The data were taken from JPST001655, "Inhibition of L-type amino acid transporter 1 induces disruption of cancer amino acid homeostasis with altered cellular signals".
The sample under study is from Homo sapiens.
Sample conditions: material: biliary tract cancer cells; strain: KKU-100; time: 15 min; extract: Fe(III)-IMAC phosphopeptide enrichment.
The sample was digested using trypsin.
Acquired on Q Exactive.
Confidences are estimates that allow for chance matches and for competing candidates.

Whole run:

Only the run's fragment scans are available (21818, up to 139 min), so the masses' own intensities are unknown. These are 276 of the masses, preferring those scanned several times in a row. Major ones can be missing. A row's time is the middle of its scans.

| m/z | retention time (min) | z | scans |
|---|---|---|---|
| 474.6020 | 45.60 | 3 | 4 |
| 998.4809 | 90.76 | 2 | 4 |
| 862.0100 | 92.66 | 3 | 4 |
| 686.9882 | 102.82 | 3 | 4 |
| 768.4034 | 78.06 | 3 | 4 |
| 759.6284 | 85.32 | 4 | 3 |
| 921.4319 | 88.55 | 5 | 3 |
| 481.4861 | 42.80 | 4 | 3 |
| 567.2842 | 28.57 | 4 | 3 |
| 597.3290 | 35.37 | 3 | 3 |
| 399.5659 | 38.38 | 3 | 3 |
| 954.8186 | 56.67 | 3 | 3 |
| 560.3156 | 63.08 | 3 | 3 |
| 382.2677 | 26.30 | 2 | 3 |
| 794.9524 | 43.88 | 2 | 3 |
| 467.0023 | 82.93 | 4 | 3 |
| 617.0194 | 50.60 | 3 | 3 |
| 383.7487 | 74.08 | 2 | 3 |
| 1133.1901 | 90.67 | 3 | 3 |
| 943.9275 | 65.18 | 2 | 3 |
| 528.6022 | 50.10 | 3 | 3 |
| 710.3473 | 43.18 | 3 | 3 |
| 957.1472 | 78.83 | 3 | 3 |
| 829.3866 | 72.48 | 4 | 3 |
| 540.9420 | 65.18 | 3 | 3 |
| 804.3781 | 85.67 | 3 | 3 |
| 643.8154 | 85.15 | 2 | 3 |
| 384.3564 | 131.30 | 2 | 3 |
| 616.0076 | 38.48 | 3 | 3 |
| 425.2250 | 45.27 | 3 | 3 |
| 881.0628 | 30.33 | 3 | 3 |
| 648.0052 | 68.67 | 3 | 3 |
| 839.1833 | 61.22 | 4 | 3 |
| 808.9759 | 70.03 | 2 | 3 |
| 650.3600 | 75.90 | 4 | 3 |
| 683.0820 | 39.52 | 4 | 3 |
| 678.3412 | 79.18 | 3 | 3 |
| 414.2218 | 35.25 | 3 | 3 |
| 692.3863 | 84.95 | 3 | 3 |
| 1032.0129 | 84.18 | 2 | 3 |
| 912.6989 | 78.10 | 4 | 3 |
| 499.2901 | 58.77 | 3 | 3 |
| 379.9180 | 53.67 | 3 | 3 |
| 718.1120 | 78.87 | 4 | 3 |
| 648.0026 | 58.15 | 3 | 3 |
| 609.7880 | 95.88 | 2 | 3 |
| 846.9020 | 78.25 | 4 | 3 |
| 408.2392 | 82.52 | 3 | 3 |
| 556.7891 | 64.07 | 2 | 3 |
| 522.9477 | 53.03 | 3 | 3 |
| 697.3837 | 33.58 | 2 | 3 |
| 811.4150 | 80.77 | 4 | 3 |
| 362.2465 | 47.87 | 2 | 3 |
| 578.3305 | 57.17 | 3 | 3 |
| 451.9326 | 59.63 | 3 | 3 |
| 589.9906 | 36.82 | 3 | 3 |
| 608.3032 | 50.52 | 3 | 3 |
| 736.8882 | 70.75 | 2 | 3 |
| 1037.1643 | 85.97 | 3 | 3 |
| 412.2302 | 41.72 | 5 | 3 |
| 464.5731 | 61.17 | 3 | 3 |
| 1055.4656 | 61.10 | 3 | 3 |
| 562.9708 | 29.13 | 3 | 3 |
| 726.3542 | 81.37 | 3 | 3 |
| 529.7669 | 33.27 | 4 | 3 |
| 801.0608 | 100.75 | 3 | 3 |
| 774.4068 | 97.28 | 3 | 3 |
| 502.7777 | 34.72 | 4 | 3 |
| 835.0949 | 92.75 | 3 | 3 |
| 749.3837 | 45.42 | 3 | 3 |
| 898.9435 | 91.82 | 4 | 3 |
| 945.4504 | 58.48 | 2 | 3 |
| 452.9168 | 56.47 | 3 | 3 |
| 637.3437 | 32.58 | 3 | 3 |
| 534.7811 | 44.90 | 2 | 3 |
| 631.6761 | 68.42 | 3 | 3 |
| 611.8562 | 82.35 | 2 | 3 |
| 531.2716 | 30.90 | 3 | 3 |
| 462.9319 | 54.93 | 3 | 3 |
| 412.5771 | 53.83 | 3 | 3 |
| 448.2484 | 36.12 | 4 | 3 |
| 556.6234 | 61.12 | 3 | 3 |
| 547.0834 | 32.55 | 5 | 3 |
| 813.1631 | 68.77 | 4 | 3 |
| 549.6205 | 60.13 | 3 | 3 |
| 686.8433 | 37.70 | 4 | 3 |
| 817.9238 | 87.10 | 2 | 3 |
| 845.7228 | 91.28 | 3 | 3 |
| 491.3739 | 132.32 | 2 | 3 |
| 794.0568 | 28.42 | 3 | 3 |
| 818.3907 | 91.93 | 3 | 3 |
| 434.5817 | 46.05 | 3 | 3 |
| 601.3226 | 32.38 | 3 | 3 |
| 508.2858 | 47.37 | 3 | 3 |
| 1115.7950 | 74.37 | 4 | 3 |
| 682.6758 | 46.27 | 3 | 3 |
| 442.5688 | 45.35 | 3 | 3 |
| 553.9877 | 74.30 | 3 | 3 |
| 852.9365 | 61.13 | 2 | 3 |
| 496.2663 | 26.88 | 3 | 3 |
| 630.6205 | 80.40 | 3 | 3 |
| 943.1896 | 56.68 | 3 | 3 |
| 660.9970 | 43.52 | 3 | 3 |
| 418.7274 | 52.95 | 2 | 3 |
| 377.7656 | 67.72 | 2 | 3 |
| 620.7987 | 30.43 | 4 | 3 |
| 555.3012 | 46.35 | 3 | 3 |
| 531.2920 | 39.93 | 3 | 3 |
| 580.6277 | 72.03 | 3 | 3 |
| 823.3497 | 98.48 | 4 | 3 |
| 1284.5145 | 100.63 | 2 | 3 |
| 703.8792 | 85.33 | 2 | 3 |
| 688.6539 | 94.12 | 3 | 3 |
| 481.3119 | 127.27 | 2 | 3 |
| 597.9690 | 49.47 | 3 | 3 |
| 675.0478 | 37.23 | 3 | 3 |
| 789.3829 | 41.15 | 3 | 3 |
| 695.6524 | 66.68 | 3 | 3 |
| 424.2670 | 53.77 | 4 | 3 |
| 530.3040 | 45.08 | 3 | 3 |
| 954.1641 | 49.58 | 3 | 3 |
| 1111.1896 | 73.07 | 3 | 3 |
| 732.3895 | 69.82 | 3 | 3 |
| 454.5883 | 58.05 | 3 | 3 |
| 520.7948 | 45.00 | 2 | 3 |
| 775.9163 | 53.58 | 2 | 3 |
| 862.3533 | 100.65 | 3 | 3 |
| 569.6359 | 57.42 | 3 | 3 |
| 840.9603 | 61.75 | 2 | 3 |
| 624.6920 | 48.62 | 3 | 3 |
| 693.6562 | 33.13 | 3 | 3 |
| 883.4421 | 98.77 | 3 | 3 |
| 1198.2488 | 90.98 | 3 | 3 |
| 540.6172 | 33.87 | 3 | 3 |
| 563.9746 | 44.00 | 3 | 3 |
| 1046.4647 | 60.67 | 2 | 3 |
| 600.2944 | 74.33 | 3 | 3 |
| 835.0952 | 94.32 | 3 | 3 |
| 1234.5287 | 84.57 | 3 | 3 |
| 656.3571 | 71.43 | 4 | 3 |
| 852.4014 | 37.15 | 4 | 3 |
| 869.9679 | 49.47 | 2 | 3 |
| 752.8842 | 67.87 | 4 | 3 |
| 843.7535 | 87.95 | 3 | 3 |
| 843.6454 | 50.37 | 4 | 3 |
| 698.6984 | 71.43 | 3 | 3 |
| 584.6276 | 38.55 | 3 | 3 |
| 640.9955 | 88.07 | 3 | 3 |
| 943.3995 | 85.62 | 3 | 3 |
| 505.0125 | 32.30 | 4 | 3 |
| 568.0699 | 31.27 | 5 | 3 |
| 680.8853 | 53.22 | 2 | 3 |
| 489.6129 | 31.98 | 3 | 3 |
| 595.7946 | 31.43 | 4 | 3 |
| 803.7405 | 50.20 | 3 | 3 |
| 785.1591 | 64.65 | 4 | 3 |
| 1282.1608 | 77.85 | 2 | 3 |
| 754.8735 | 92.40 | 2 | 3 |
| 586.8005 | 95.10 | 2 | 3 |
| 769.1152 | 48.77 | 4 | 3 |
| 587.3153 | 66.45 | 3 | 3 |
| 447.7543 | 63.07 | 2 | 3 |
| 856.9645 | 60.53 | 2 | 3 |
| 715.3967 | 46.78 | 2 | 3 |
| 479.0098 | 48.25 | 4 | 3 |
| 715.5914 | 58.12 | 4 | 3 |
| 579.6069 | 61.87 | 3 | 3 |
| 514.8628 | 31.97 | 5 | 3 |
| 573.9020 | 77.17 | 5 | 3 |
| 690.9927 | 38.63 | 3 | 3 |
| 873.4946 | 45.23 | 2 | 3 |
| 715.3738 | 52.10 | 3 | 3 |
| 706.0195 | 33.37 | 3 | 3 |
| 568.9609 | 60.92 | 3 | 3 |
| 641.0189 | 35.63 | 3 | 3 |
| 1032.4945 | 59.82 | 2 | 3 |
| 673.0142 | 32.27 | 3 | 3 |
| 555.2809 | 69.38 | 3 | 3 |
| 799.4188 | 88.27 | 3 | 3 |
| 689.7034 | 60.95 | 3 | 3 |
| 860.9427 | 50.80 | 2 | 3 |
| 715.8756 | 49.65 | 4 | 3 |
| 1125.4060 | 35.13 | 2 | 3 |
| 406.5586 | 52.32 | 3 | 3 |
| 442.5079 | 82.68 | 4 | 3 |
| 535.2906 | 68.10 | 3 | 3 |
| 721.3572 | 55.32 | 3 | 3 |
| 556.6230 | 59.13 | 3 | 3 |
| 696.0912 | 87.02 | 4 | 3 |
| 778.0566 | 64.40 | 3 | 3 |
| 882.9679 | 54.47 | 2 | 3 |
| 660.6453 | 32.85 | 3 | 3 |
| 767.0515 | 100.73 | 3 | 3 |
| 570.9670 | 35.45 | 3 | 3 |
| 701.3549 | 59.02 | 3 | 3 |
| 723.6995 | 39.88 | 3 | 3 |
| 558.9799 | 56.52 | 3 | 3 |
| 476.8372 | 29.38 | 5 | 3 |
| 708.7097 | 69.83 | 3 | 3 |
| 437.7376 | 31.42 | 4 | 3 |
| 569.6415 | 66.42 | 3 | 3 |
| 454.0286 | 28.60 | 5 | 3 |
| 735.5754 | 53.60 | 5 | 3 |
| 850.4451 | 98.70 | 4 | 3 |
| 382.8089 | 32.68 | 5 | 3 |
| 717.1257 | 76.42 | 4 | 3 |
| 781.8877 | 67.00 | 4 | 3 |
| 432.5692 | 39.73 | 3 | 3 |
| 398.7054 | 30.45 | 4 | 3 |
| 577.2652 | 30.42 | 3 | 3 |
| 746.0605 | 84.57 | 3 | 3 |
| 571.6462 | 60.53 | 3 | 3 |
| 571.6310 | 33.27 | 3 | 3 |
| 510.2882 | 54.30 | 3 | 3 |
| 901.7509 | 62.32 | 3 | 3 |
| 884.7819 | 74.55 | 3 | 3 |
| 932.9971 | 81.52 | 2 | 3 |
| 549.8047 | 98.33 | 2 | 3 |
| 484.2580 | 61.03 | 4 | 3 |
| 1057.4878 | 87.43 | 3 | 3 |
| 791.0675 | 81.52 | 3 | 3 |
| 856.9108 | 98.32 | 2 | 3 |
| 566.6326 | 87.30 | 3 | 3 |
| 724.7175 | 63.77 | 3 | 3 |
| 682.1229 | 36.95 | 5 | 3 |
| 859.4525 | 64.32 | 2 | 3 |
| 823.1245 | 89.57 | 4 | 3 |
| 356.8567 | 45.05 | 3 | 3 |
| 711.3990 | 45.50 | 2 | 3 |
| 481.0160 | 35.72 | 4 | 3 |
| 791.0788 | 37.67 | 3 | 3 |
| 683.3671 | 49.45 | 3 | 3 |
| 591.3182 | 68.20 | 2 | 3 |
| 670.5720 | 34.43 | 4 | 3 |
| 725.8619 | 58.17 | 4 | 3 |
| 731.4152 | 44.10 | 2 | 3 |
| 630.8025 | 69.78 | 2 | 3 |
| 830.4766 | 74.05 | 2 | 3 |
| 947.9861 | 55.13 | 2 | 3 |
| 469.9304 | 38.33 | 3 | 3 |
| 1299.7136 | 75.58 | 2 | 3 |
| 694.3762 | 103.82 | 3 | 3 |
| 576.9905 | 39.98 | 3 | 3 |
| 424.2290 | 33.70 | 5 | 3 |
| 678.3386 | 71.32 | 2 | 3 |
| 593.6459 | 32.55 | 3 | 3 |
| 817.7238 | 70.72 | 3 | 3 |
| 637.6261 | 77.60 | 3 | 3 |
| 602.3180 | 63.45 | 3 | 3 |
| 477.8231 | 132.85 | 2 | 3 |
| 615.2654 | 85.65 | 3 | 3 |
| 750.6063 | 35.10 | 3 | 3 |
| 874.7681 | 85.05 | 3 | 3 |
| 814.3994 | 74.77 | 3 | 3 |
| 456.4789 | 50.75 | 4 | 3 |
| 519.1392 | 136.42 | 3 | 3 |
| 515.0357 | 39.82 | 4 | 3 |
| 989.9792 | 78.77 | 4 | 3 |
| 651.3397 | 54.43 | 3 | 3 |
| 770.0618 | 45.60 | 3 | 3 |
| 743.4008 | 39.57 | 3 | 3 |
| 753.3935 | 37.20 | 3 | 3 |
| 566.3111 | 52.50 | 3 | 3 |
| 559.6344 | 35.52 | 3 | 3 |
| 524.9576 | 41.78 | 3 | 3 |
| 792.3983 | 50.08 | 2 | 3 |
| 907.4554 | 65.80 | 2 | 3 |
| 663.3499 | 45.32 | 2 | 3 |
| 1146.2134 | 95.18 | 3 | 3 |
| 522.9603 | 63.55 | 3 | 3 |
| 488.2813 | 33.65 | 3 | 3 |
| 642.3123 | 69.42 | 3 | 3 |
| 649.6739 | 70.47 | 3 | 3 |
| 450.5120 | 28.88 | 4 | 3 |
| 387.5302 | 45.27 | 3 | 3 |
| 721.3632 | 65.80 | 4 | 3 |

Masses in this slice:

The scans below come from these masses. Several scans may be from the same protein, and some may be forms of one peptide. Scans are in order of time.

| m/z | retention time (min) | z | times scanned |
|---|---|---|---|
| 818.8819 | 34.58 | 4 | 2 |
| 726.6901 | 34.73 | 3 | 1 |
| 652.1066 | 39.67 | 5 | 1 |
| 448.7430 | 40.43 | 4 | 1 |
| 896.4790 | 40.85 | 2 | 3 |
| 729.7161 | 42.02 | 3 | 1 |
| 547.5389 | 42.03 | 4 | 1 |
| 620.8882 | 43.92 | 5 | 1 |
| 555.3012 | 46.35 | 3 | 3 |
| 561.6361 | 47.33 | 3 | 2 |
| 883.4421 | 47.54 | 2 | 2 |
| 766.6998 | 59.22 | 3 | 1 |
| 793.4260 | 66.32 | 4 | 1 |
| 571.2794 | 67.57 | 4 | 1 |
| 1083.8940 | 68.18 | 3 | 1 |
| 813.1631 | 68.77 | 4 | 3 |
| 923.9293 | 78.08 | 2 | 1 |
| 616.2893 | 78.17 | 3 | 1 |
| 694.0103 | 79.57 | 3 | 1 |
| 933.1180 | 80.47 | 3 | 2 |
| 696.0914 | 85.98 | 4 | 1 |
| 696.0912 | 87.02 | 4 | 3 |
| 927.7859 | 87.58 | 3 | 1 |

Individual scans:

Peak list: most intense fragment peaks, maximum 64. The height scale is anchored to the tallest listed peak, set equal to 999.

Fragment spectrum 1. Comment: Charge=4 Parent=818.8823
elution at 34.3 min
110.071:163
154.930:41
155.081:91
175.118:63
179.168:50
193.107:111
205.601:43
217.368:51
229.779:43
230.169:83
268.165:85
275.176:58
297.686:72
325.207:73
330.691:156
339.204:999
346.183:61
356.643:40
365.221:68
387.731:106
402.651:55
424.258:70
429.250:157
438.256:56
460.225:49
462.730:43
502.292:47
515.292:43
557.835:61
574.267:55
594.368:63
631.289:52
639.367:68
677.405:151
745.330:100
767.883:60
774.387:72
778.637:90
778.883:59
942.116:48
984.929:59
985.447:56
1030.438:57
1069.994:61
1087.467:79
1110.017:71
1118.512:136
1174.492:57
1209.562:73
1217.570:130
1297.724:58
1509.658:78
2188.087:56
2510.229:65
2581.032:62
Top hit: (tmt)-RAHT(ph)PTPGIYM(ox)GRPTHSGGGGGGGGGGGGGGGGR, probable
Marked peaks: [(339.204, "b4-H3PO4^2"), (110.071, "imm(H)"), (677.405, "b4-H3PO4"), (387.731, "b5-H3PO4^2"), (745.330, "y11"), (155.081, "internal-PG"), (268.165, "internal-PGI"), (230.169, "tag ion"), (1087.467, "y17"), (1509.658, "y21"), (297.686, "b3^2"), (594.368, "b3"), (175.118, "y1"), (346.183, "y4"), (1030.438, "y16"), (1174.492, "y18"), (438.256, "b6-H3PO4^2"), (574.267, "y8"), (631.289, "y9"), (460.225, "y6"), (515.292, "b8-H3PO4^2")]

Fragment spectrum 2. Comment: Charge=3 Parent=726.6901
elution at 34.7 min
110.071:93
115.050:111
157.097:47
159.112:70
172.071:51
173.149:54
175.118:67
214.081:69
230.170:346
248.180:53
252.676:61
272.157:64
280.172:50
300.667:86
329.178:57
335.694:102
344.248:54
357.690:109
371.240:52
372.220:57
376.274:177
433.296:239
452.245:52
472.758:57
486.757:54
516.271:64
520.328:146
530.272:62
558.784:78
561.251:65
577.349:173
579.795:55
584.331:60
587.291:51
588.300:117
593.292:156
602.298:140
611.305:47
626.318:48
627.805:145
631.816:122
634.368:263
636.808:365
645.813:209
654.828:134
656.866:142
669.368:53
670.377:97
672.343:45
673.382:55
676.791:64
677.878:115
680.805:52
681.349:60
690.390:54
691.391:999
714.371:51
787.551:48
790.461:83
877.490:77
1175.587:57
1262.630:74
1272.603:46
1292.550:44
Top hit: (tmt)-RTNSTGGS(ph)SGSSVGGGSGK(tmt), possible; or (tmt)-RTNS(ph)TGGSSGSSVGGGSGK(tmt), possible; or (tmt)-RTNSTGGSS(ph)GSSVGGGSGK(tmt), unlikely
Too few site-determining ions to place the modification firmly.
Marked peaks for the leading candidate: [(691.391, "y6"), (230.170, "tag ion"), (634.368, "y5"), (433.296, "y2"), (645.813, "b12-H3PO4^2"), (376.274, "y1"), (577.349, "y4"), (520.328, "y3"), (602.298, "b11-H3PO4^2"), (115.050, "internal-GG"), (335.694, "b4-H2O^2"), (670.377, "b4-H2O"), (790.461, "y7"), (558.784, "b10-H3PO4^2"), (877.490, "y8"), (530.272, "b9-H3PO4^2"), (584.331, "b3-NH3"), (673.382, "y6-H2O"), (486.757, "b8-H3PO4^2"), (452.245, "b7^2"), (172.071, "internal-GGG"), (280.172, "y4-H2O^2"), (157.097, "internal-VG")]

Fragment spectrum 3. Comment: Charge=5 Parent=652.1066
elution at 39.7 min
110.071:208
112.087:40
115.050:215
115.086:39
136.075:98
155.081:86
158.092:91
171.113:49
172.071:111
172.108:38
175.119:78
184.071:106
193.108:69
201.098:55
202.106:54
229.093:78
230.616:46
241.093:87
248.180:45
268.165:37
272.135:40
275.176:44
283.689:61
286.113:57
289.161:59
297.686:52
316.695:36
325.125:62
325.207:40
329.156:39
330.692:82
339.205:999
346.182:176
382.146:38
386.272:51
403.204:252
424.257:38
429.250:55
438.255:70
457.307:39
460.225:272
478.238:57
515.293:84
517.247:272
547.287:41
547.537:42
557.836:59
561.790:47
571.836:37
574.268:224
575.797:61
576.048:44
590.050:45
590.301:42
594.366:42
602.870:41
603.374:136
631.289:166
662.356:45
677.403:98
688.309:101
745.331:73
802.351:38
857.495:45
Compared with scan 1, the neutral mass is about 16.00 Da lighter. Shared peaks include that scan's b3, b3^2, y1, y4, y6, y8, y9 and y11.
Top hit: (tmt)-RAHT(ph)PTPGIYMGRPTHSGGGGGGGGGGGGGGGGR, probable
Marked peaks: [(339.205, "b4-H3PO4^2"), (460.225, "y6"), (517.247, "y7"), (403.204, "y5"), (574.268, "y8"), (115.050, "internal-GG"), (110.071, "imm(H)"), (346.182, "y4"), (631.289, "y9"), (172.071, "internal-GGG"), (688.309, "y10"), (136.075, "imm(Y)"), (677.403, "b4-H3PO4"), (158.092, "y1-NH3"), (155.081, "internal-PG"), (515.293, "b8-H3PO4^2"), (175.119, "y1"), (229.093, "internal-GGGG"), (745.331, "y11"), (438.255, "b6-H3PO4^2"), (289.161, "y3"), (478.238, "b6-H2O^2"), (202.106, "y5^2"), (297.686, "b3^2"), (386.272, "b1"), (171.113, "internal-GI"), (230.616, "y6^2"), (594.366, "b3"), (272.135, "y3-NH3"), (112.087, "imm(R-NH3)"), (457.307, "b2"), (329.156, "y4-NH3"), (802.351, "y12"), (268.165, "internal-PGI"), (571.836, "b9-H3PO4^2")]

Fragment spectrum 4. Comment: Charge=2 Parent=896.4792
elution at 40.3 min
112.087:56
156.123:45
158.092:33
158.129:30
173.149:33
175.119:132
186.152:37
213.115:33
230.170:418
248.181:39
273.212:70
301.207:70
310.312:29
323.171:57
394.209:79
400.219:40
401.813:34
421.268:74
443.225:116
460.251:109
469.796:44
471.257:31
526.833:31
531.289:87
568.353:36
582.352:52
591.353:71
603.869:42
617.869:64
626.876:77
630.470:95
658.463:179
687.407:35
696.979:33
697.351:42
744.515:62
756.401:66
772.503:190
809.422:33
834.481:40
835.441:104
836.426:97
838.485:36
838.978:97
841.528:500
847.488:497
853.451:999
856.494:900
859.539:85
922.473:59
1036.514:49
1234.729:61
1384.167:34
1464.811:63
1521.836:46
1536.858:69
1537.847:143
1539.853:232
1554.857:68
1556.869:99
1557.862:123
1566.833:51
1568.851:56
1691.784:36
Top hit: (tmt)-AK(tmt)NS(ph)PPQAPSTR, confident
Marked peaks: [(853.451, "y8"), (841.528, "b4-H3PO4"), (847.488, "precursor-H3PO4^2"), (230.170, "tag ion"), (772.503, "b3"), (658.463, "b2"), (175.119, "y1"), (443.225, "y4-NH3"), (460.251, "y4"), (835.441, "y8-H2O"), (836.426, "y8-NH3"), (630.470, "a2"), (531.289, "y5"), (394.209, "internal-PPQA"), (301.207, "b1"), (273.212, "a1"), (756.401, "y7"), (617.869, "b8-H3PO4^2"), (744.515, "a3"), (1234.729, "b8-H3PO4"), (922.473, "b4-NH3"), (323.171, "internal-PPQ"), (112.087, "imm(R-NH3)"), (582.352, "b7-H3PO4^2"), (1036.514, "y10-H3PO4"), (158.092, "y1-NH3"), (809.422, "b11^2")]

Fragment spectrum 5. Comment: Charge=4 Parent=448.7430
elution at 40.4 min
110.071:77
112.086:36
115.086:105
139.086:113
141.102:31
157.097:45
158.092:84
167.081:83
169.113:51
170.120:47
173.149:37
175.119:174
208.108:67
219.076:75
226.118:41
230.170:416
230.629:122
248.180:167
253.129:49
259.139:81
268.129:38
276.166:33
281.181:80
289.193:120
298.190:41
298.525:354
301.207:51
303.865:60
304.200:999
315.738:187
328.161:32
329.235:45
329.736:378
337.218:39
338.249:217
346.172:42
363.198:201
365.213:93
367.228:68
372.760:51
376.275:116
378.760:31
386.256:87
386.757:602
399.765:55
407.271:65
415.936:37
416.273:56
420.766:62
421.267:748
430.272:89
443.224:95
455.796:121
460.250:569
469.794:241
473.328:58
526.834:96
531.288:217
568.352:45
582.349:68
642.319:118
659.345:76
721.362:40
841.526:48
Same neutral mass as scan 4, in a different charge state and at about the same time. Shared peaks include that scan's b1, y1, y4 and y5.
Top hit: (tmt)-AK(tmt)NS(ph)PPQAPSTR, confident
Marked peaks: [(421.267, "b4-H3PO4^2"), (386.757, "b3^2"), (460.250, "y4"), (230.170, "tag ion"), (329.736, "b2^2"), (469.794, "b5-H3PO4^2"), (531.288, "y5"), (363.198, "y3"), (175.119, "y1"), (230.629, "y4^2"), (642.319, "y6-NH3"), (443.224, "y4-NH3"), (158.092, "y1-NH3"), (259.139, "y2-NH3"), (659.345, "y6"), (582.349, "b7-H3PO4^2"), (301.207, "b1"), (841.526, "b4-H3PO4"), (346.172, "y3-NH3"), (226.118, "internal-PQ"), (112.086, "imm(R-NH3)"), (276.166, "y2")]

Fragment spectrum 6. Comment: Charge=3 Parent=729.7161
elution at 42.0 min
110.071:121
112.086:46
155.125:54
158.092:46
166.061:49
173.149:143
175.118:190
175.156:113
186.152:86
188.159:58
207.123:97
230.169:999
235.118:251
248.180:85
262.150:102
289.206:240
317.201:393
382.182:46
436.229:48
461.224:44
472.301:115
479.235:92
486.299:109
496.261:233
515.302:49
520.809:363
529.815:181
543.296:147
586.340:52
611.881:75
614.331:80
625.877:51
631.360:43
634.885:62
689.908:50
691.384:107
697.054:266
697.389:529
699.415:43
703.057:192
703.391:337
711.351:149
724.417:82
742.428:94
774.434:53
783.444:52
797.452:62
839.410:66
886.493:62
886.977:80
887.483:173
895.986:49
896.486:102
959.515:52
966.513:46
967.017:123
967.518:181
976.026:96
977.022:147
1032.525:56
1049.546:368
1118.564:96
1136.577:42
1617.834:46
Top hit: (tmt)-SPEAK(tmt)S(ph)PLQSQPHSR, confident
Marked peaks: [(230.169, "tag ion"), (697.389, "precursor-H3PO4^3 isotope"), (317.201, "b1"), (1049.546, "y9"), (520.809, "b6-H3PO4^2"), (697.054, "precursor-H3PO4^3"), (289.206, "a1"), (496.261, "y4"), (175.118, "y1"), (711.351, "y6"), (543.296, "b3"), (110.071, "imm(H)"), (486.299, "b5^2"), (262.150, "y2"), (1118.564, "y10-H3PO4"), (479.235, "y4-NH3"), (614.331, "b4"), (886.977, "y14-H3PO4^2"), (839.410, "y7"), (797.452, "b11-H3PO4^2"), (1032.525, "y9-NH3"), (586.340, "a4"), (625.877, "b8-H3PO4^2"), (689.908, "b9-H3PO4^2"), (515.302, "a3"), (158.092, "y1-NH3"), (382.182, "y3-NH3"), (112.086, "imm(R-NH3)")]

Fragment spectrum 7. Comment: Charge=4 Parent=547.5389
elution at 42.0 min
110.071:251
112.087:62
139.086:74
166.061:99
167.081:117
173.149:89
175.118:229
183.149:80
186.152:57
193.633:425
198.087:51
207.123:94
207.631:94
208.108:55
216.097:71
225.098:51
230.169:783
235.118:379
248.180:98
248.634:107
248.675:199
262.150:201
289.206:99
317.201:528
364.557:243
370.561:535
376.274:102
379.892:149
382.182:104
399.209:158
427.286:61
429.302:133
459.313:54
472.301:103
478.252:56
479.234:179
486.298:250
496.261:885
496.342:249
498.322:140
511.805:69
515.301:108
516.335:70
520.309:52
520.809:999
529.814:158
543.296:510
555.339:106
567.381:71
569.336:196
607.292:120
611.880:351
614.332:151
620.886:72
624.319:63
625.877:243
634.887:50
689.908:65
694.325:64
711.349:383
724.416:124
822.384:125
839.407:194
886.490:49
Same neutral mass as scan 6, in a different charge state and at about the same time. The peaks in common include that scan's b3, b4, b5^2, y1, y2, y4, y6 and y7.
Top hit: (tmt)-SPEAK(tmt)S(ph)PLQSQPHSR, confident
Marked peaks: [(520.809, "b6-H3PO4^2"), (496.261, "y4"), (230.169, "tag ion"), (317.201, "b1"), (543.296, "b3"), (711.349, "y6"), (235.118, "internal-PH"), (110.071, "imm(H)"), (486.298, "b5^2"), (625.877, "b8-H3PO4^2"), (175.118, "y1"), (262.150, "y2"), (569.336, "b7-H3PO4^2"), (839.407, "y7"), (479.234, "y4-NH3"), (399.209, "y3"), (614.332, "b4"), (429.302, "internal-AK(tmt)"), (822.384, "y7-NH3"), (607.292, "y5-NH3"), (515.301, "a3"), (248.634, "y4^2"), (382.182, "y3-NH3"), (289.206, "a1"), (207.123, "internal-PH-CO"), (216.097, "internal-QS"), (689.908, "b9-H3PO4^2"), (694.325, "y6-NH3"), (624.319, "y5"), (112.087, "imm(R-NH3)"), (478.252, "y4-H2O"), (198.087, "internal-QS-H2O"), (225.098, "internal-HS")]

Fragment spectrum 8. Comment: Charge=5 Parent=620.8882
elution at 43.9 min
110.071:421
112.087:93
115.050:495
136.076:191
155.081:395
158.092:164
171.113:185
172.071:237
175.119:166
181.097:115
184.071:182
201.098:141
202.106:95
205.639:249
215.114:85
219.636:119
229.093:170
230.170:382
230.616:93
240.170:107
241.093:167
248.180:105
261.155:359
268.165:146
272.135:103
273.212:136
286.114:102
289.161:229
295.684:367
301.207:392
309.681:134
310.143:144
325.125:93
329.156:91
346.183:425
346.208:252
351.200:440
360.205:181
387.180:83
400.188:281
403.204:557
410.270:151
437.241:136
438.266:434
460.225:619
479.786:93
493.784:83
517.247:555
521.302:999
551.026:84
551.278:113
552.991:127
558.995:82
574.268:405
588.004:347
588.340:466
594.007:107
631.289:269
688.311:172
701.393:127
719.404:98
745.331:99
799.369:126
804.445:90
Relative to scan 3, the neutral mass is about 156.09 Da lighter. The peaks in common include that scan's y5^2, y6, y6^2, y7, y8, y9, y10 and y11. Moved by the same mass, divided by the ion's charge: that scan's b2 to 301.207 (b1 here), b3 to 438.266 (b2 here), b3^2 to 219.636 (b2^2 here).
Top hit: (tmt)-AHT(ph)PTPGIYMGRPTHSGGGGGGGGGGGGGGGGR, confident
Marked peaks: [(521.302, "b3-H3PO4"), (460.225, "y6"), (403.204, "y5"), (517.247, "y7"), (115.050, "internal-GG"), (438.266, "b2"), (346.183, "y4"), (110.071, "imm(H)"), (574.268, "y8"), (155.081, "internal-PG"), (301.207, "b1"), (230.170, "tag ion"), (261.155, "b3-H3PO4^2"), (400.188, "b5-H2O^2"), (631.289, "y9"), (172.071, "internal-GGG"), (289.161, "y3"), (136.076, "imm(Y)"), (171.113, "internal-GI"), (360.205, "b5-H3PO4^2"), (688.311, "y10"), (229.093, "internal-GGGG"), (175.119, "y1"), (158.092, "y1-NH3"), (410.270, "a2"), (268.165, "internal-PGI"), (310.143, "b3^2"), (437.241, "b7-H3PO4^2"), (273.212, "a1"), (309.681, "b4-H3PO4^2"), (799.369, "b5-H2O"), (219.636, "b2^2"), (272.135, "y3-NH3"), (745.331, "y11"), (719.404, "b5-H3PO4"), (202.106, "y5^2"), (230.616, "y6^2"), (112.087, "imm(R-NH3)"), (329.156, "y4-NH3"), (215.114, "y2-NH3"), (493.784, "b8-H3PO4^2")]

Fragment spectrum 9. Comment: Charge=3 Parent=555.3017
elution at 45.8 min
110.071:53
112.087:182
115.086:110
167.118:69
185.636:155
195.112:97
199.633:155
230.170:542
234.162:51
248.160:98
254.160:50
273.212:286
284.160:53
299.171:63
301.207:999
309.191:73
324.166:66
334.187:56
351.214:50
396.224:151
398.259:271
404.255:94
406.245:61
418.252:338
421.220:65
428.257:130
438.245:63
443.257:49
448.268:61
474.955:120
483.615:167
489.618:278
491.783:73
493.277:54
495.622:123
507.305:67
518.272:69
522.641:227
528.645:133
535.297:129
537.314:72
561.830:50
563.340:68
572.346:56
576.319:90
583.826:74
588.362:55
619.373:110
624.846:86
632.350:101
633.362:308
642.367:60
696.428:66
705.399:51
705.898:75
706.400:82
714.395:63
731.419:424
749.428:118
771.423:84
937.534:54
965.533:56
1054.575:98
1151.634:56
Top hit: (tmt)-APPPSRPPPRPS(ph)V, probable
Marked peaks: [(301.207, "b1"), (230.170, "tag ion"), (731.419, "y7-H3PO4"), (418.252, "b6^2"), (633.362, "b10-NH3^2"), (273.212, "a1"), (398.259, "b2"), (522.641, "precursor-H3PO4^3"), (112.087, "imm(R-NH3)"), (535.297, "internal-PPPSR"), (632.350, "internal-PPPSRP"), (537.314, "y5-H3PO4"), (438.245, "internal-PPSR"), (448.268, "internal-RPPP"), (284.160, "y3-H3PO4"), (351.214, "internal-RPP")]

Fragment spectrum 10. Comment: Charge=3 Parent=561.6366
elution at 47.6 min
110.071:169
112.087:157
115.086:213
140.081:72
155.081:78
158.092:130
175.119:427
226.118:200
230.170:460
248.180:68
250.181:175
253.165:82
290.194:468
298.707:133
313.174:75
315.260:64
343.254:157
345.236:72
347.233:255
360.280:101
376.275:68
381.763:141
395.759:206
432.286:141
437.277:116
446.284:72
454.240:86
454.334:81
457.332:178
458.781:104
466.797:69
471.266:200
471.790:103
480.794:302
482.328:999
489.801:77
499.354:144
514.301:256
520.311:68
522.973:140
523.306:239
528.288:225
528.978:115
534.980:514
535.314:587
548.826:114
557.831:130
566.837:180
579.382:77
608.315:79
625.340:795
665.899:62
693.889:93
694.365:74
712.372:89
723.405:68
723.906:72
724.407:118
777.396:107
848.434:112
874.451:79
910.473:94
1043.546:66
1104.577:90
Top hit: unassigned

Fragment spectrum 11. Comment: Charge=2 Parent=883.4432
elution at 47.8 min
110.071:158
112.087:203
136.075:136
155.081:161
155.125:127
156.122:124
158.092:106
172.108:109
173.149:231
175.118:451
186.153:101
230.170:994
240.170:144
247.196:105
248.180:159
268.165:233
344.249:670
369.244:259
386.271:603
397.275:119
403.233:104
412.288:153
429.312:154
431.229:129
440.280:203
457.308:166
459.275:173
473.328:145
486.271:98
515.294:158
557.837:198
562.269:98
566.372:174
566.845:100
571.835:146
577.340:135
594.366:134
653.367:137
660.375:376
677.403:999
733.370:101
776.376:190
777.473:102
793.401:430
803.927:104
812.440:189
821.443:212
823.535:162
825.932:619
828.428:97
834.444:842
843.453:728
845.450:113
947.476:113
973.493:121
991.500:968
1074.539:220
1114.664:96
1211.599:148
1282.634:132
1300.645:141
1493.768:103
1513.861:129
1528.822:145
Compared with scan 3, the neutral mass is about 1490.62 Da lighter. The peaks in common include that scan's b1, b2, b3 and y1.
Top hit: (tmt)-RAHT(ph)PTPGIYMGR, confident
Marked peaks: [(677.403, "b4-H3PO4"), (230.170, "tag ion"), (991.500, "y9"), (834.444, "precursor-H3PO4^2"), (386.271, "b1"), (175.118, "y1"), (793.401, "y7"), (268.165, "internal-PGI"), (1074.539, "y10-H3PO4"), (112.087, "imm(R-NH3)"), (440.280, "b2-NH3"), (776.376, "y7-NH3"), (566.372, "a3"), (457.308, "b2"), (155.081, "internal-PG"), (110.071, "imm(H)"), (515.294, "b8-H3PO4^2"), (429.312, "a2"), (1211.599, "y11-H3PO4"), (571.835, "b9-H3PO4^2"), (653.367, "b10-H3PO4^2"), (136.075, "imm(Y)"), (577.340, "b3-NH3"), (594.366, "b3"), (1282.634, "y12-H3PO4"), (431.229, "internal-PGIY"), (158.092, "y1-NH3"), (562.269, "internal-PGIYM")]

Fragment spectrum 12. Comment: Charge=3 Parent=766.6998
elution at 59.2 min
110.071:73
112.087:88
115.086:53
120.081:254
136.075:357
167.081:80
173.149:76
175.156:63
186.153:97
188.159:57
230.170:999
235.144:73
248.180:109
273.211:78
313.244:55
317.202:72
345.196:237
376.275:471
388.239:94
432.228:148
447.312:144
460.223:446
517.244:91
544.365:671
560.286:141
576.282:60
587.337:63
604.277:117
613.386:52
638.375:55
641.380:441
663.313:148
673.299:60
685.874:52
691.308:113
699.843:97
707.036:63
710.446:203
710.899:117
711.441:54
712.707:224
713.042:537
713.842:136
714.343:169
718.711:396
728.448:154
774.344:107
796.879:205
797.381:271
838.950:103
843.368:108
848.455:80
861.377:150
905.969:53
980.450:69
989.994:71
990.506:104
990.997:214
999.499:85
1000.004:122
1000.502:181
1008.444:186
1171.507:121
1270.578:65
Top hit: (tmt)-DDGSSM(ox)SFYVRPS(ph)PAK(tmt), possible; or (tmt)-DDGSSM(ox)S(ph)FYVRPSPAK(tmt), possible; or (tmt)-DDGSSM(ox)SFY(ph)VRPSPAK(tmt), unlikely
Too few site-determining ions to place the modification firmly.
Marked peaks for the leading candidate: [(230.170, "tag ion"), (544.365, "y3"), (376.275, "y1"), (460.223, "b2"), (136.075, "imm(Y)"), (120.081, "imm(F)"), (345.196, "b1"), (1008.444, "b8-CH4SO"), (861.377, "b7-CH4SO"), (432.228, "a2"), (663.313, "a5"), (447.312, "y2"), (1171.507, "b9-CH4SO"), (604.277, "b4"), (691.308, "b5"), (774.344, "b6-CH4SO"), (517.244, "b3"), (112.087, "imm(R-NH3)"), (317.202, "a1"), (1270.578, "b10-CH4SO"), (576.282, "a4"), (673.299, "b5-H2O"), (638.375, "y9-H3PO4^2"), (613.386, "y4-H3PO4")]

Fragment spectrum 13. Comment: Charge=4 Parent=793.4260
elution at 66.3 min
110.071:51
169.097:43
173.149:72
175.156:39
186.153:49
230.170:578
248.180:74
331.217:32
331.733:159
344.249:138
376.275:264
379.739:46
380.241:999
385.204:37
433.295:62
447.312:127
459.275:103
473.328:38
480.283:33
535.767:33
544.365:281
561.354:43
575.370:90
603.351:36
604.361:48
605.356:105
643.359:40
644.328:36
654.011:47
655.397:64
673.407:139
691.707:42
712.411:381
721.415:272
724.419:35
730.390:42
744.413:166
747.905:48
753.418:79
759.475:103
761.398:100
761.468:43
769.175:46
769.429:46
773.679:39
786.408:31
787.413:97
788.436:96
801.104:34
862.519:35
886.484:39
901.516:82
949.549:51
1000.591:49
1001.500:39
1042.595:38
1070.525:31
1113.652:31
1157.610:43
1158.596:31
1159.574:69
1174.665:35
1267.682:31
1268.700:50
Top hit: (tmt)-K(tmt)GN(deam)AEGS(ph)SDEEGK(tmt)LVIDEPAK(tmt), probable
Marked peaks: [(380.241, "b3^2"), (230.170, "tag ion"), (544.365, "y3"), (376.275, "y1"), (673.407, "y4"), (447.312, "y2"), (759.475, "b3"), (788.436, "y5"), (901.516, "y6"), (655.397, "y4-H2O"), (1000.591, "y7"), (1157.610, "y18-H3PO4^2"), (644.328, "b9-H3PO4^2"), (480.283, "b5^2")]

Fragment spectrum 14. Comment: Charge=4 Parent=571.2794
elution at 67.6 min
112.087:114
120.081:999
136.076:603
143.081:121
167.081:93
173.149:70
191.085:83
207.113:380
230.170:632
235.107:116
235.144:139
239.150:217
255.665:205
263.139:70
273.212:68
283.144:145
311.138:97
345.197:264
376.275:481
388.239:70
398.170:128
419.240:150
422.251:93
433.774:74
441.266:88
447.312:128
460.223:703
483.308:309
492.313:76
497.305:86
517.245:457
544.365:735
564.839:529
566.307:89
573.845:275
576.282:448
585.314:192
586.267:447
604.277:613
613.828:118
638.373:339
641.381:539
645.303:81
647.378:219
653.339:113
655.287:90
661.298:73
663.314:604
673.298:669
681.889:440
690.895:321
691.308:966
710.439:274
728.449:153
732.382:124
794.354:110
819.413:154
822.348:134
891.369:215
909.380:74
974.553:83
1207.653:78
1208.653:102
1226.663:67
Top hit: (tmt)-DDGSSMSFYVRPS(ph)PAK(tmt), confident
Marked peaks: [(120.081, "imm(F)"), (691.308, "b5"), (544.365, "y3"), (460.223, "b2"), (673.298, "b5-H2O"), (230.170, "tag ion"), (604.277, "b4"), (663.314, "a5"), (136.076, "imm(Y)"), (564.839, "y8-H3PO4^2"), (376.275, "y1"), (517.245, "b3"), (576.282, "a4"), (586.267, "b4-H2O"), (681.889, "y10-H3PO4^2"), (207.113, "internal-SF-CO"), (638.373, "y9-H3PO4^2"), (483.308, "y7-H3PO4^2"), (710.439, "y5-H3PO4"), (345.197, "b1"), (891.369, "b7-H2O"), (419.240, "internal-YVR"), (283.144, "internal-FY-CO"), (235.144, "internal-YV-CO"), (822.348, "b6"), (447.312, "y2"), (398.170, "internal-SFY"), (613.828, "y8^2"), (235.107, "internal-SF"), (112.087, "imm(R-NH3)"), (794.354, "a6"), (311.138, "internal-FY"), (566.307, "internal-FYVR"), (433.774, "y6-H3PO4^2"), (909.380, "b7"), (263.139, "internal-YV")]

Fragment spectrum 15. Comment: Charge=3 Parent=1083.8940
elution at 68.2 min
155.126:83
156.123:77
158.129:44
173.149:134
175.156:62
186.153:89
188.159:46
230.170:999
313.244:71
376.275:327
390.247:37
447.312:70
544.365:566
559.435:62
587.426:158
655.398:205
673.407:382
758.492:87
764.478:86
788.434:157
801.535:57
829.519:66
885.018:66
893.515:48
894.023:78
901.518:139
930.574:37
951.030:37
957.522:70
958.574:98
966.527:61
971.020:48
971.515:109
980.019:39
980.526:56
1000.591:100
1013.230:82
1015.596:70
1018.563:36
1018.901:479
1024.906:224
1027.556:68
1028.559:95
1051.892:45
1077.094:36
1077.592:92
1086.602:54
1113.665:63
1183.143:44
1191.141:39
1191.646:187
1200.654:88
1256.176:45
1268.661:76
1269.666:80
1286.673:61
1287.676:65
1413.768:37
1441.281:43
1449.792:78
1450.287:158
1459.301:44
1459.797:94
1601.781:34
Relative to scan 13, this peptide measures about 78.99 Da heavier. Shared peaks include scan 13's y1, y2, y3, y4, y5, y6 and y7.
Top hit: (tmt)-K(tmt)GNAEGS(ph)S(ph)DEEGK(tmt)LVIDEPAK(tmt), probable
Marked peaks: [(230.170, "tag ion"), (544.365, "y3"), (673.407, "y4"), (376.275, "y1"), (655.398, "y4-H2O"), (587.426, "b1"), (788.434, "y5"), (901.518, "y6"), (1000.591, "y7"), (958.574, "b5"), (758.492, "b3"), (764.478, "y10^2"), (894.023, "y12^2 isotope"), (447.312, "y2"), (1015.596, "b6"), (1113.665, "y8"), (559.435, "a1"), (893.515, "y12^2"), (951.030, "y13^2"), (930.574, "a5")]

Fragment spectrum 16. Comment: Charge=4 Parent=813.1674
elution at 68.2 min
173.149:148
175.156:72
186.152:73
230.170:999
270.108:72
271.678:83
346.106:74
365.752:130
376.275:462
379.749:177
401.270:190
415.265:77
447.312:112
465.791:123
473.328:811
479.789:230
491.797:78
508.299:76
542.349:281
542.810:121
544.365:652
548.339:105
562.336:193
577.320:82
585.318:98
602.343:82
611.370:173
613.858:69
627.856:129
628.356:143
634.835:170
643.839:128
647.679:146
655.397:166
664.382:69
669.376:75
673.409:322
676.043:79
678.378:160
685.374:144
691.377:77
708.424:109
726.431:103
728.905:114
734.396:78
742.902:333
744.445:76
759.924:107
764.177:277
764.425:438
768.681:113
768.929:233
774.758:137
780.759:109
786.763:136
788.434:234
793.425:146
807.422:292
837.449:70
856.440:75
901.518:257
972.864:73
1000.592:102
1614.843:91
The same neutral mass as scan 15, in a different charge state and at about the same time. The peaks in common include scan 15's y1, y2, y3, y4, y5, y6 and y7.
Top hit: (tmt)-K(tmt)GNAEGS(ph)S(ph)DEEGK(tmt)LVIDEPAK(tmt), confident
Marked peaks: [(230.170, "tag ion"), (544.365, "y3"), (376.275, "y1"), (673.409, "y4"), (901.518, "y6"), (788.434, "y5"), (479.789, "b5^2"), (379.749, "b3^2"), (655.397, "y4-H2O"), (542.810, "b7-H3PO4^2"), (447.312, "y2"), (548.339, "y8-H2O^2"), (1000.592, "y7"), (415.265, "b4^2"), (508.299, "b6^2")]

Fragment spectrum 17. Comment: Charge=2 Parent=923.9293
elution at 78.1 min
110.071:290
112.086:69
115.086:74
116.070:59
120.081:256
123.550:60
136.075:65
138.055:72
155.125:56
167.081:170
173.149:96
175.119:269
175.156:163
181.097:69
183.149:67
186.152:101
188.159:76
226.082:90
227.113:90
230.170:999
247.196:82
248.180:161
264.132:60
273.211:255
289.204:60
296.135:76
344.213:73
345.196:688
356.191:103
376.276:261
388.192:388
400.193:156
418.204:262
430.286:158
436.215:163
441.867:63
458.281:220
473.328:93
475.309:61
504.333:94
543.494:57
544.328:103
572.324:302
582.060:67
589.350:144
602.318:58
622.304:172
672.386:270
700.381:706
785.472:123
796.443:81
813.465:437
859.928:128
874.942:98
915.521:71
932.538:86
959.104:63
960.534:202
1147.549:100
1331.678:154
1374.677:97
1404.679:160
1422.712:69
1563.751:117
Top hit: (tmt)-DLNQLFQQDSSS(ph)R, possible; or (tmt)-DLNQLFQQDSS(ph)SR, unlikely; or (tmt)-DLNQLFQQDS(ph)SSR, unlikely
Too few site-determining ions to place the modification firmly.
Marked peaks for the leading candidate: [(230.170, "tag ion"), (700.381, "b4"), (345.196, "b1"), (813.465, "b5"), (572.324, "b3"), (672.386, "a4"), (175.119, "y1"), (418.204, "y4-H3PO4"), (120.081, "imm(F)"), (458.281, "b2"), (960.534, "b6"), (1404.679, "y12-H3PO4"), (430.286, "a2"), (1331.678, "b9"), (785.472, "a5"), (356.191, "internal-LNQ"), (544.328, "a3"), (874.942, "precursor-H3PO4^2"), (932.538, "a6"), (796.443, "b5-NH3"), (112.086, "imm(R-NH3)")]

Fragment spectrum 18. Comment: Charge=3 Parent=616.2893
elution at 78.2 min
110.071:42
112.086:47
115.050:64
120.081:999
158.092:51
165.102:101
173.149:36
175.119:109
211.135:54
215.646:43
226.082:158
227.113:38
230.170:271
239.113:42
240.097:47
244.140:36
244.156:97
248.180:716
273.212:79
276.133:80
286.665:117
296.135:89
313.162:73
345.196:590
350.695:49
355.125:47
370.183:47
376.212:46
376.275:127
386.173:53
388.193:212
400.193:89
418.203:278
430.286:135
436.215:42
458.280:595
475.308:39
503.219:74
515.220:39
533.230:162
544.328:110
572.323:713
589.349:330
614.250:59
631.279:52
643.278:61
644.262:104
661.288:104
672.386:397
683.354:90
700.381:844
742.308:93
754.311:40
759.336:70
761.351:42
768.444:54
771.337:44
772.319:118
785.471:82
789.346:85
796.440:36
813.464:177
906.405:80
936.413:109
Top hit: (tmt)-DLNQLFQQDSSS(ph)R, possible; or (tmt)-DLNQLFQQDS(ph)SSR, unlikely; or (tmt)-DLNQLFQQDSS(ph)SR, unlikely
Too few site-determining ions to place the modification firmly.
Marked peaks for the leading candidate: [(120.081, "imm(F)"), (700.381, "b4"), (572.323, "b3"), (458.280, "b2"), (345.196, "b1"), (672.386, "a4"), (418.203, "y4-H3PO4"), (230.170, "tag ion"), (813.464, "b5"), (533.230, "y5-H3PO4"), (430.286, "a2"), (544.328, "a3"), (936.413, "y8-H3PO4"), (175.119, "y1"), (661.288, "y6-H3PO4"), (683.354, "b4-NH3"), (789.346, "y7-H3PO4"), (785.471, "a5"), (276.133, "internal-FQ"), (158.092, "y1-NH3"), (112.086, "imm(R-NH3)"), (244.140, "y2-H3PO4"), (796.440, "b5-NH3")]

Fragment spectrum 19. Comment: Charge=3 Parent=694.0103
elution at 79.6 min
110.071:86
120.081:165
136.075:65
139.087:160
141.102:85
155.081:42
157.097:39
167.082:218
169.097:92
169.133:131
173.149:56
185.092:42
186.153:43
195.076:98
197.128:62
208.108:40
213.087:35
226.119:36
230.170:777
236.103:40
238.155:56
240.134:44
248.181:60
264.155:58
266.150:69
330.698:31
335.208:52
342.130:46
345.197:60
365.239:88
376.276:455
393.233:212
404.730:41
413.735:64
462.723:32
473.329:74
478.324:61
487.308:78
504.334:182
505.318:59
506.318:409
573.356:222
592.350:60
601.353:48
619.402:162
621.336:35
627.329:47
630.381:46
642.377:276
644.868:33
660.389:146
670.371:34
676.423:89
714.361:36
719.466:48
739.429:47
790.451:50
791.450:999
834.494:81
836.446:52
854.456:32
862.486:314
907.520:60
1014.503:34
Top hit: (tmt)-YLLGDAPVS(ph)PSS(ph)QK(tmt), probable
Marked peaks: [(791.450, "b5"), (230.170, "tag ion"), (376.276, "y1"), (506.318, "b2"), (862.486, "b6"), (573.356, "y3-H3PO4"), (167.082, "internal-PS-H2O"), (393.233, "b1"), (504.334, "y2"), (619.402, "b3"), (660.389, "y4-H3PO4"), (169.133, "internal-PV-CO"), (169.097, "internal-AP"), (676.423, "b4"), (365.239, "a1"), (141.102, "internal-AP-CO"), (834.494, "a6"), (487.308, "y2-NH3"), (136.075, "imm(Y)"), (197.128, "internal-PV"), (478.324, "a2"), (185.092, "internal-PS"), (157.097, "internal-PS-CO"), (462.723, "y6-H3PO4^2"), (330.698, "y4-H3PO4^2")]

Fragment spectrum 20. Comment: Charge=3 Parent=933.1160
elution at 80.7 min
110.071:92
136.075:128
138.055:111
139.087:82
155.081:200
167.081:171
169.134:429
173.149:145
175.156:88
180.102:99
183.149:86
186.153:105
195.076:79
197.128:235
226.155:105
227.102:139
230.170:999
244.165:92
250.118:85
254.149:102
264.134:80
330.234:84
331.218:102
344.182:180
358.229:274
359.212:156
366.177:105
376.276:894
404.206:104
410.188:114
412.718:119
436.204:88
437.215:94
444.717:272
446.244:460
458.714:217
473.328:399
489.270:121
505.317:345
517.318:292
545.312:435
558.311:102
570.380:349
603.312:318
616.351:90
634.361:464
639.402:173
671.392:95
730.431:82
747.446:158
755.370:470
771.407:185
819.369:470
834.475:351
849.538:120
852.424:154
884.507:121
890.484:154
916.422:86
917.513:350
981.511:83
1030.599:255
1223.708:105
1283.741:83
Top hit: (tmt)-QMNM(ox)S(ph)PPPGNAGPVIM(ox)SIEEK(tmt), confident
Marked peaks: [(230.170, "tag ion"), (376.276, "y1"), (819.369, "b5-H3PO4"), (634.361, "y3"), (834.475, "y5"), (917.513, "y6-CH4SO"), (505.317, "y2"), (603.312, "b3"), (358.229, "b1"), (1030.599, "y7-CH4SO"), (747.446, "y4"), (489.270, "b2"), (366.177, "internal-PPGN"), (254.149, "internal-GPV"), (437.215, "internal-PPGNA"), (616.351, "y3-H2O"), (916.422, "b6-H3PO4"), (330.234, "a1"), (1283.741, "y10-CH4SO"), (981.511, "y6")]

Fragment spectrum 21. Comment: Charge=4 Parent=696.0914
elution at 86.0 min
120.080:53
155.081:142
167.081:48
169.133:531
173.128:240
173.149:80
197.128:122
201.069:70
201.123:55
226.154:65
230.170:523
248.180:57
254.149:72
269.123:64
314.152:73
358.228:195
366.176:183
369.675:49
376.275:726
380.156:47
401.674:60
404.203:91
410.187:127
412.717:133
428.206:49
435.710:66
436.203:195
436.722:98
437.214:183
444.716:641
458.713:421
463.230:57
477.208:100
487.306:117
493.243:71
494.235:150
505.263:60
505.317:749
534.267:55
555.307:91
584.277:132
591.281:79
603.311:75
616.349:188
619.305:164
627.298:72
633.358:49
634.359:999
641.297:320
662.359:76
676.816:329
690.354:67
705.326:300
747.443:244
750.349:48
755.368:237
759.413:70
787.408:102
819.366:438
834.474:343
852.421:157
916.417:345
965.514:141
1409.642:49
Compared with scan 20, this peptide measures about 15.99 Da lighter. Shared peaks include that scan's b1, y1, y2, y3, y4 and y5. Moved by the same mass: that scan's y6 to 965.514.
Top hit: (tmt)-QM(ox)NMS(ph)PPPGNAGPVIMSIEEK(tmt), confident
Marked peaks: [(634.359, "y3"), (505.317, "y2"), (376.275, "y1"), (169.133, "internal-PV-CO"), (230.170, "tag ion"), (819.366, "b5-H3PO4"), (916.417, "b6-H3PO4"), (834.474, "y5"), (747.443, "y4"), (173.128, "internal-SI-CO"), (358.228, "b1"), (616.349, "y3-H2O"), (366.176, "internal-PPGN"), (437.214, "internal-PPGNA"), (619.305, "b3"), (494.235, "internal-PPGNAG"), (155.081, "internal-PG"), (965.514, "y6"), (197.128, "internal-PV"), (487.306, "y2-H2O"), (555.307, "b3-CH4SO"), (254.149, "internal-GPV"), (269.123, "internal-PGN"), (505.263, "b2"), (463.230, "internal-PPPGN"), (534.267, "internal-PPPGNA"), (201.123, "internal-SI"), (1409.642, "b12-H3PO4"), (750.349, "b4")]

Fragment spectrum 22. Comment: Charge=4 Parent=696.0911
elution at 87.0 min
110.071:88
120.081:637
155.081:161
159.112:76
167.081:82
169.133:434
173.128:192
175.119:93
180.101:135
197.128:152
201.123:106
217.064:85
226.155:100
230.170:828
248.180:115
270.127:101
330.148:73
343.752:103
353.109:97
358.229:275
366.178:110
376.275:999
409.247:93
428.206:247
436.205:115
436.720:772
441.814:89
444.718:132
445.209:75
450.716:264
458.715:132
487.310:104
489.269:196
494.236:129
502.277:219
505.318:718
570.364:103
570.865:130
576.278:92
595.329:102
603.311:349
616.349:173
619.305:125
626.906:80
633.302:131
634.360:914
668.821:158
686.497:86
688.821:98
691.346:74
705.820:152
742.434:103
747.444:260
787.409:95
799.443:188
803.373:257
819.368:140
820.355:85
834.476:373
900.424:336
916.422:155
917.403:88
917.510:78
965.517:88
The same precursor as scan 21. A modification may sit on another residue here, which would move the fragments between the two sites. Recurring here: scan 21's b1, y1, y2, y3, y4 and y5.
Top hit: (tmt)-QMNMS(ph)PPPGNAGPVIM(ox)SIEEK(tmt), likely; or (tmt)-QMNM(ox)S(ph)PPPGNAGPVIMSIEEK(tmt), unlikely
Too few site-determining ions to place the modification firmly.
Marked peaks for the leading candidate: [(376.275, "y1"), (634.360, "y3"), (230.170, "tag ion"), (505.318, "y2"), (834.476, "y5"), (603.311, "b3"), (900.424, "b6-H3PO4"), (358.229, "b1"), (747.444, "y4"), (803.373, "b5-H3PO4"), (489.269, "b2"), (616.349, "y3-H2O"), (494.236, "internal-PPGNAG"), (366.178, "internal-PPGN"), (487.310, "y2-H2O"), (917.510, "y6-CH4SO")]

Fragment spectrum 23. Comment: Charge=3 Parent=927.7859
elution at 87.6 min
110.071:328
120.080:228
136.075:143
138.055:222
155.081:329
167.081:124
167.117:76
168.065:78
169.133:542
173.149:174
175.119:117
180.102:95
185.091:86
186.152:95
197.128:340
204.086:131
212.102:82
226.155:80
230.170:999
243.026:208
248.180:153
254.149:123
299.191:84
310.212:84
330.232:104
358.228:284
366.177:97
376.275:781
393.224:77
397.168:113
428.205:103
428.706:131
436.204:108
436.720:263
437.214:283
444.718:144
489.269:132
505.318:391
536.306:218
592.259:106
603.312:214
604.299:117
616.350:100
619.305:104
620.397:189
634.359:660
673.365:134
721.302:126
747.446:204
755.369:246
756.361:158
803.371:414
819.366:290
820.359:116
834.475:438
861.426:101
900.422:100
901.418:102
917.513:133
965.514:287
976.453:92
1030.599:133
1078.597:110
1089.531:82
The same neutral mass as scan 21, at another charge, but 2 min later. A modification may sit on another residue here, which would move the fragments between the two sites. Shared peaks include that scan's b1, y1, y2, y3, y4, y5 and y6.
Top hit: (tmt)-QMNM(ox)S(ph)PPPGNAGPVIMSIEEK(tmt), probable
Marked peaks: [(230.170, "tag ion"), (376.275, "y1"), (634.359, "y3"), (834.475, "y5"), (505.318, "y2"), (819.366, "b5-H3PO4"), (965.514, "y6"), (358.228, "b1"), (437.214, "internal-PPGNA"), (603.312, "b3"), (747.446, "y4"), (489.269, "b2"), (254.149, "internal-GPV"), (1078.597, "y7"), (330.232, "a1"), (616.350, "y3-H2O"), (366.177, "internal-PPGN"), (310.212, "internal-PVI")]

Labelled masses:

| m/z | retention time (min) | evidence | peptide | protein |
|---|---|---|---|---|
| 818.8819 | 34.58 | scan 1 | (tmt)-RAHT(ph)PTPGIYM(ox)GRPTHSGGGGGGGGGGGGGGGGR | TRA2A |
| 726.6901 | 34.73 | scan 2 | (tmt)-RTNSTGGS(ph)SGSSVGGGSGK(tmt) (site uncertain) | ERC1 |
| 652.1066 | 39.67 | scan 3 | (tmt)-RAHT(ph)PTPGIYMGRPTHSGGGGGGGGGGGGGGGGR | TRA2A |
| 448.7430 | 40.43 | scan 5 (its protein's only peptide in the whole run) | (tmt)-AK(tmt)NS(ph)PPQAPSTR | STK11IP (rests on one peptide) |
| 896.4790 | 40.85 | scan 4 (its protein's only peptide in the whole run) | (tmt)-AK(tmt)NS(ph)PPQAPSTR | STK11IP (rests on one peptide) |
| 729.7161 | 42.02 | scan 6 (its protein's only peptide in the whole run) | (tmt)-SPEAK(tmt)S(ph)PLQSQPHSR | EVL (rests on one peptide) |
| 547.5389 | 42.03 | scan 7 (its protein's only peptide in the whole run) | (tmt)-SPEAK(tmt)S(ph)PLQSQPHSR | EVL (rests on one peptide) |
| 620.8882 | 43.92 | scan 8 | (tmt)-AHT(ph)PTPGIYMGRPTHSGGGGGGGGGGGGGGGGR | TRA2A |
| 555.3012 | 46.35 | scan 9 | (tmt)-APPPSRPPPRPS(ph)V | ANTXR1 |
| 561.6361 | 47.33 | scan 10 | unknown | - |
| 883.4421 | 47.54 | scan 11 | (tmt)-RAHT(ph)PTPGIYMGR | TRA2A |
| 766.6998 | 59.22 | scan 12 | (tmt)-DDGSSM(ox)SFYVRPS(ph)PAK(tmt) (site uncertain) | TERF2IP |
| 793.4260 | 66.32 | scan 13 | (tmt)-K(tmt)GN(deam)AEGS(ph)SDEEGK(tmt)LVIDEPAK(tmt) | HDGF |
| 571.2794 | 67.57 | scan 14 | (tmt)-DDGSSMSFYVRPS(ph)PAK(tmt) | TERF2IP |
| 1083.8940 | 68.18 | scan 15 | (tmt)-K(tmt)GNAEGS(ph)S(ph)DEEGK(tmt)LVIDEPAK(tmt) | HDGF |
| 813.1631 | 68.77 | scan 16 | (tmt)-K(tmt)GNAEGS(ph)S(ph)DEEGK(tmt)LVIDEPAK(tmt) | HDGF |
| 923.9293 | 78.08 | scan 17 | (tmt)-DLNQLFQQDSSS(ph)R (site uncertain) | ERC1 |
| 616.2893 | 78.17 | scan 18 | (tmt)-DLNQLFQQDSSS(ph)R (site uncertain) | ERC1 |
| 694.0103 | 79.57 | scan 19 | (tmt)-YLLGDAPVS(ph)PSS(ph)QK(tmt) | TERF2IP |
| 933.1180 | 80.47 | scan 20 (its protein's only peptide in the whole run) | (tmt)-QMNM(ox)S(ph)PPPGNAGPVIM(ox)SIEEK(tmt) | PABPN1 (or a close relative) (rests on one peptide) |
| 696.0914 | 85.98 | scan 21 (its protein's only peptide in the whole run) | (tmt)-QM(ox)NMS(ph)PPPGNAGPVIMSIEEK(tmt) | PABPN1 (or a close relative) (rests on one peptide) |
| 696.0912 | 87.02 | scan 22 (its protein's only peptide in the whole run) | (tmt)-QMNMS(ph)PPPGNAGPVIM(ox)SIEEK(tmt) (site uncertain) | PABPN1 (or a close relative) (rests on one peptide) |
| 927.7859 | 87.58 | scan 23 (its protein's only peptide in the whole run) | (tmt)-QMNM(ox)S(ph)PPPGNAGPVIMSIEEK(tmt) | PABPN1 (or a close relative) (rests on one peptide) |

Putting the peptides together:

- Scans 1, 3, 8 and 11: 3 peptides of Transformer-2 protein homolog alpha (TRA2A, Q13595). These scans cover residues 199-232 of its 282 residues.
- Scans 2, 17 and 18: 2 peptides of ELKS/Rab6-interacting/CAST family member 1 (ERC1, Q8IUD2). These scans cover residues 34-52 and 241-253 of its 1116 residues.
- Scans 12, 14 and 19: 2 peptides of Telomeric repeat-binding factor 2-interacting protein 1 (TERF2IP, Q9NYB0). These scans cover residues 24-39 and 195-208 of its 399 residues.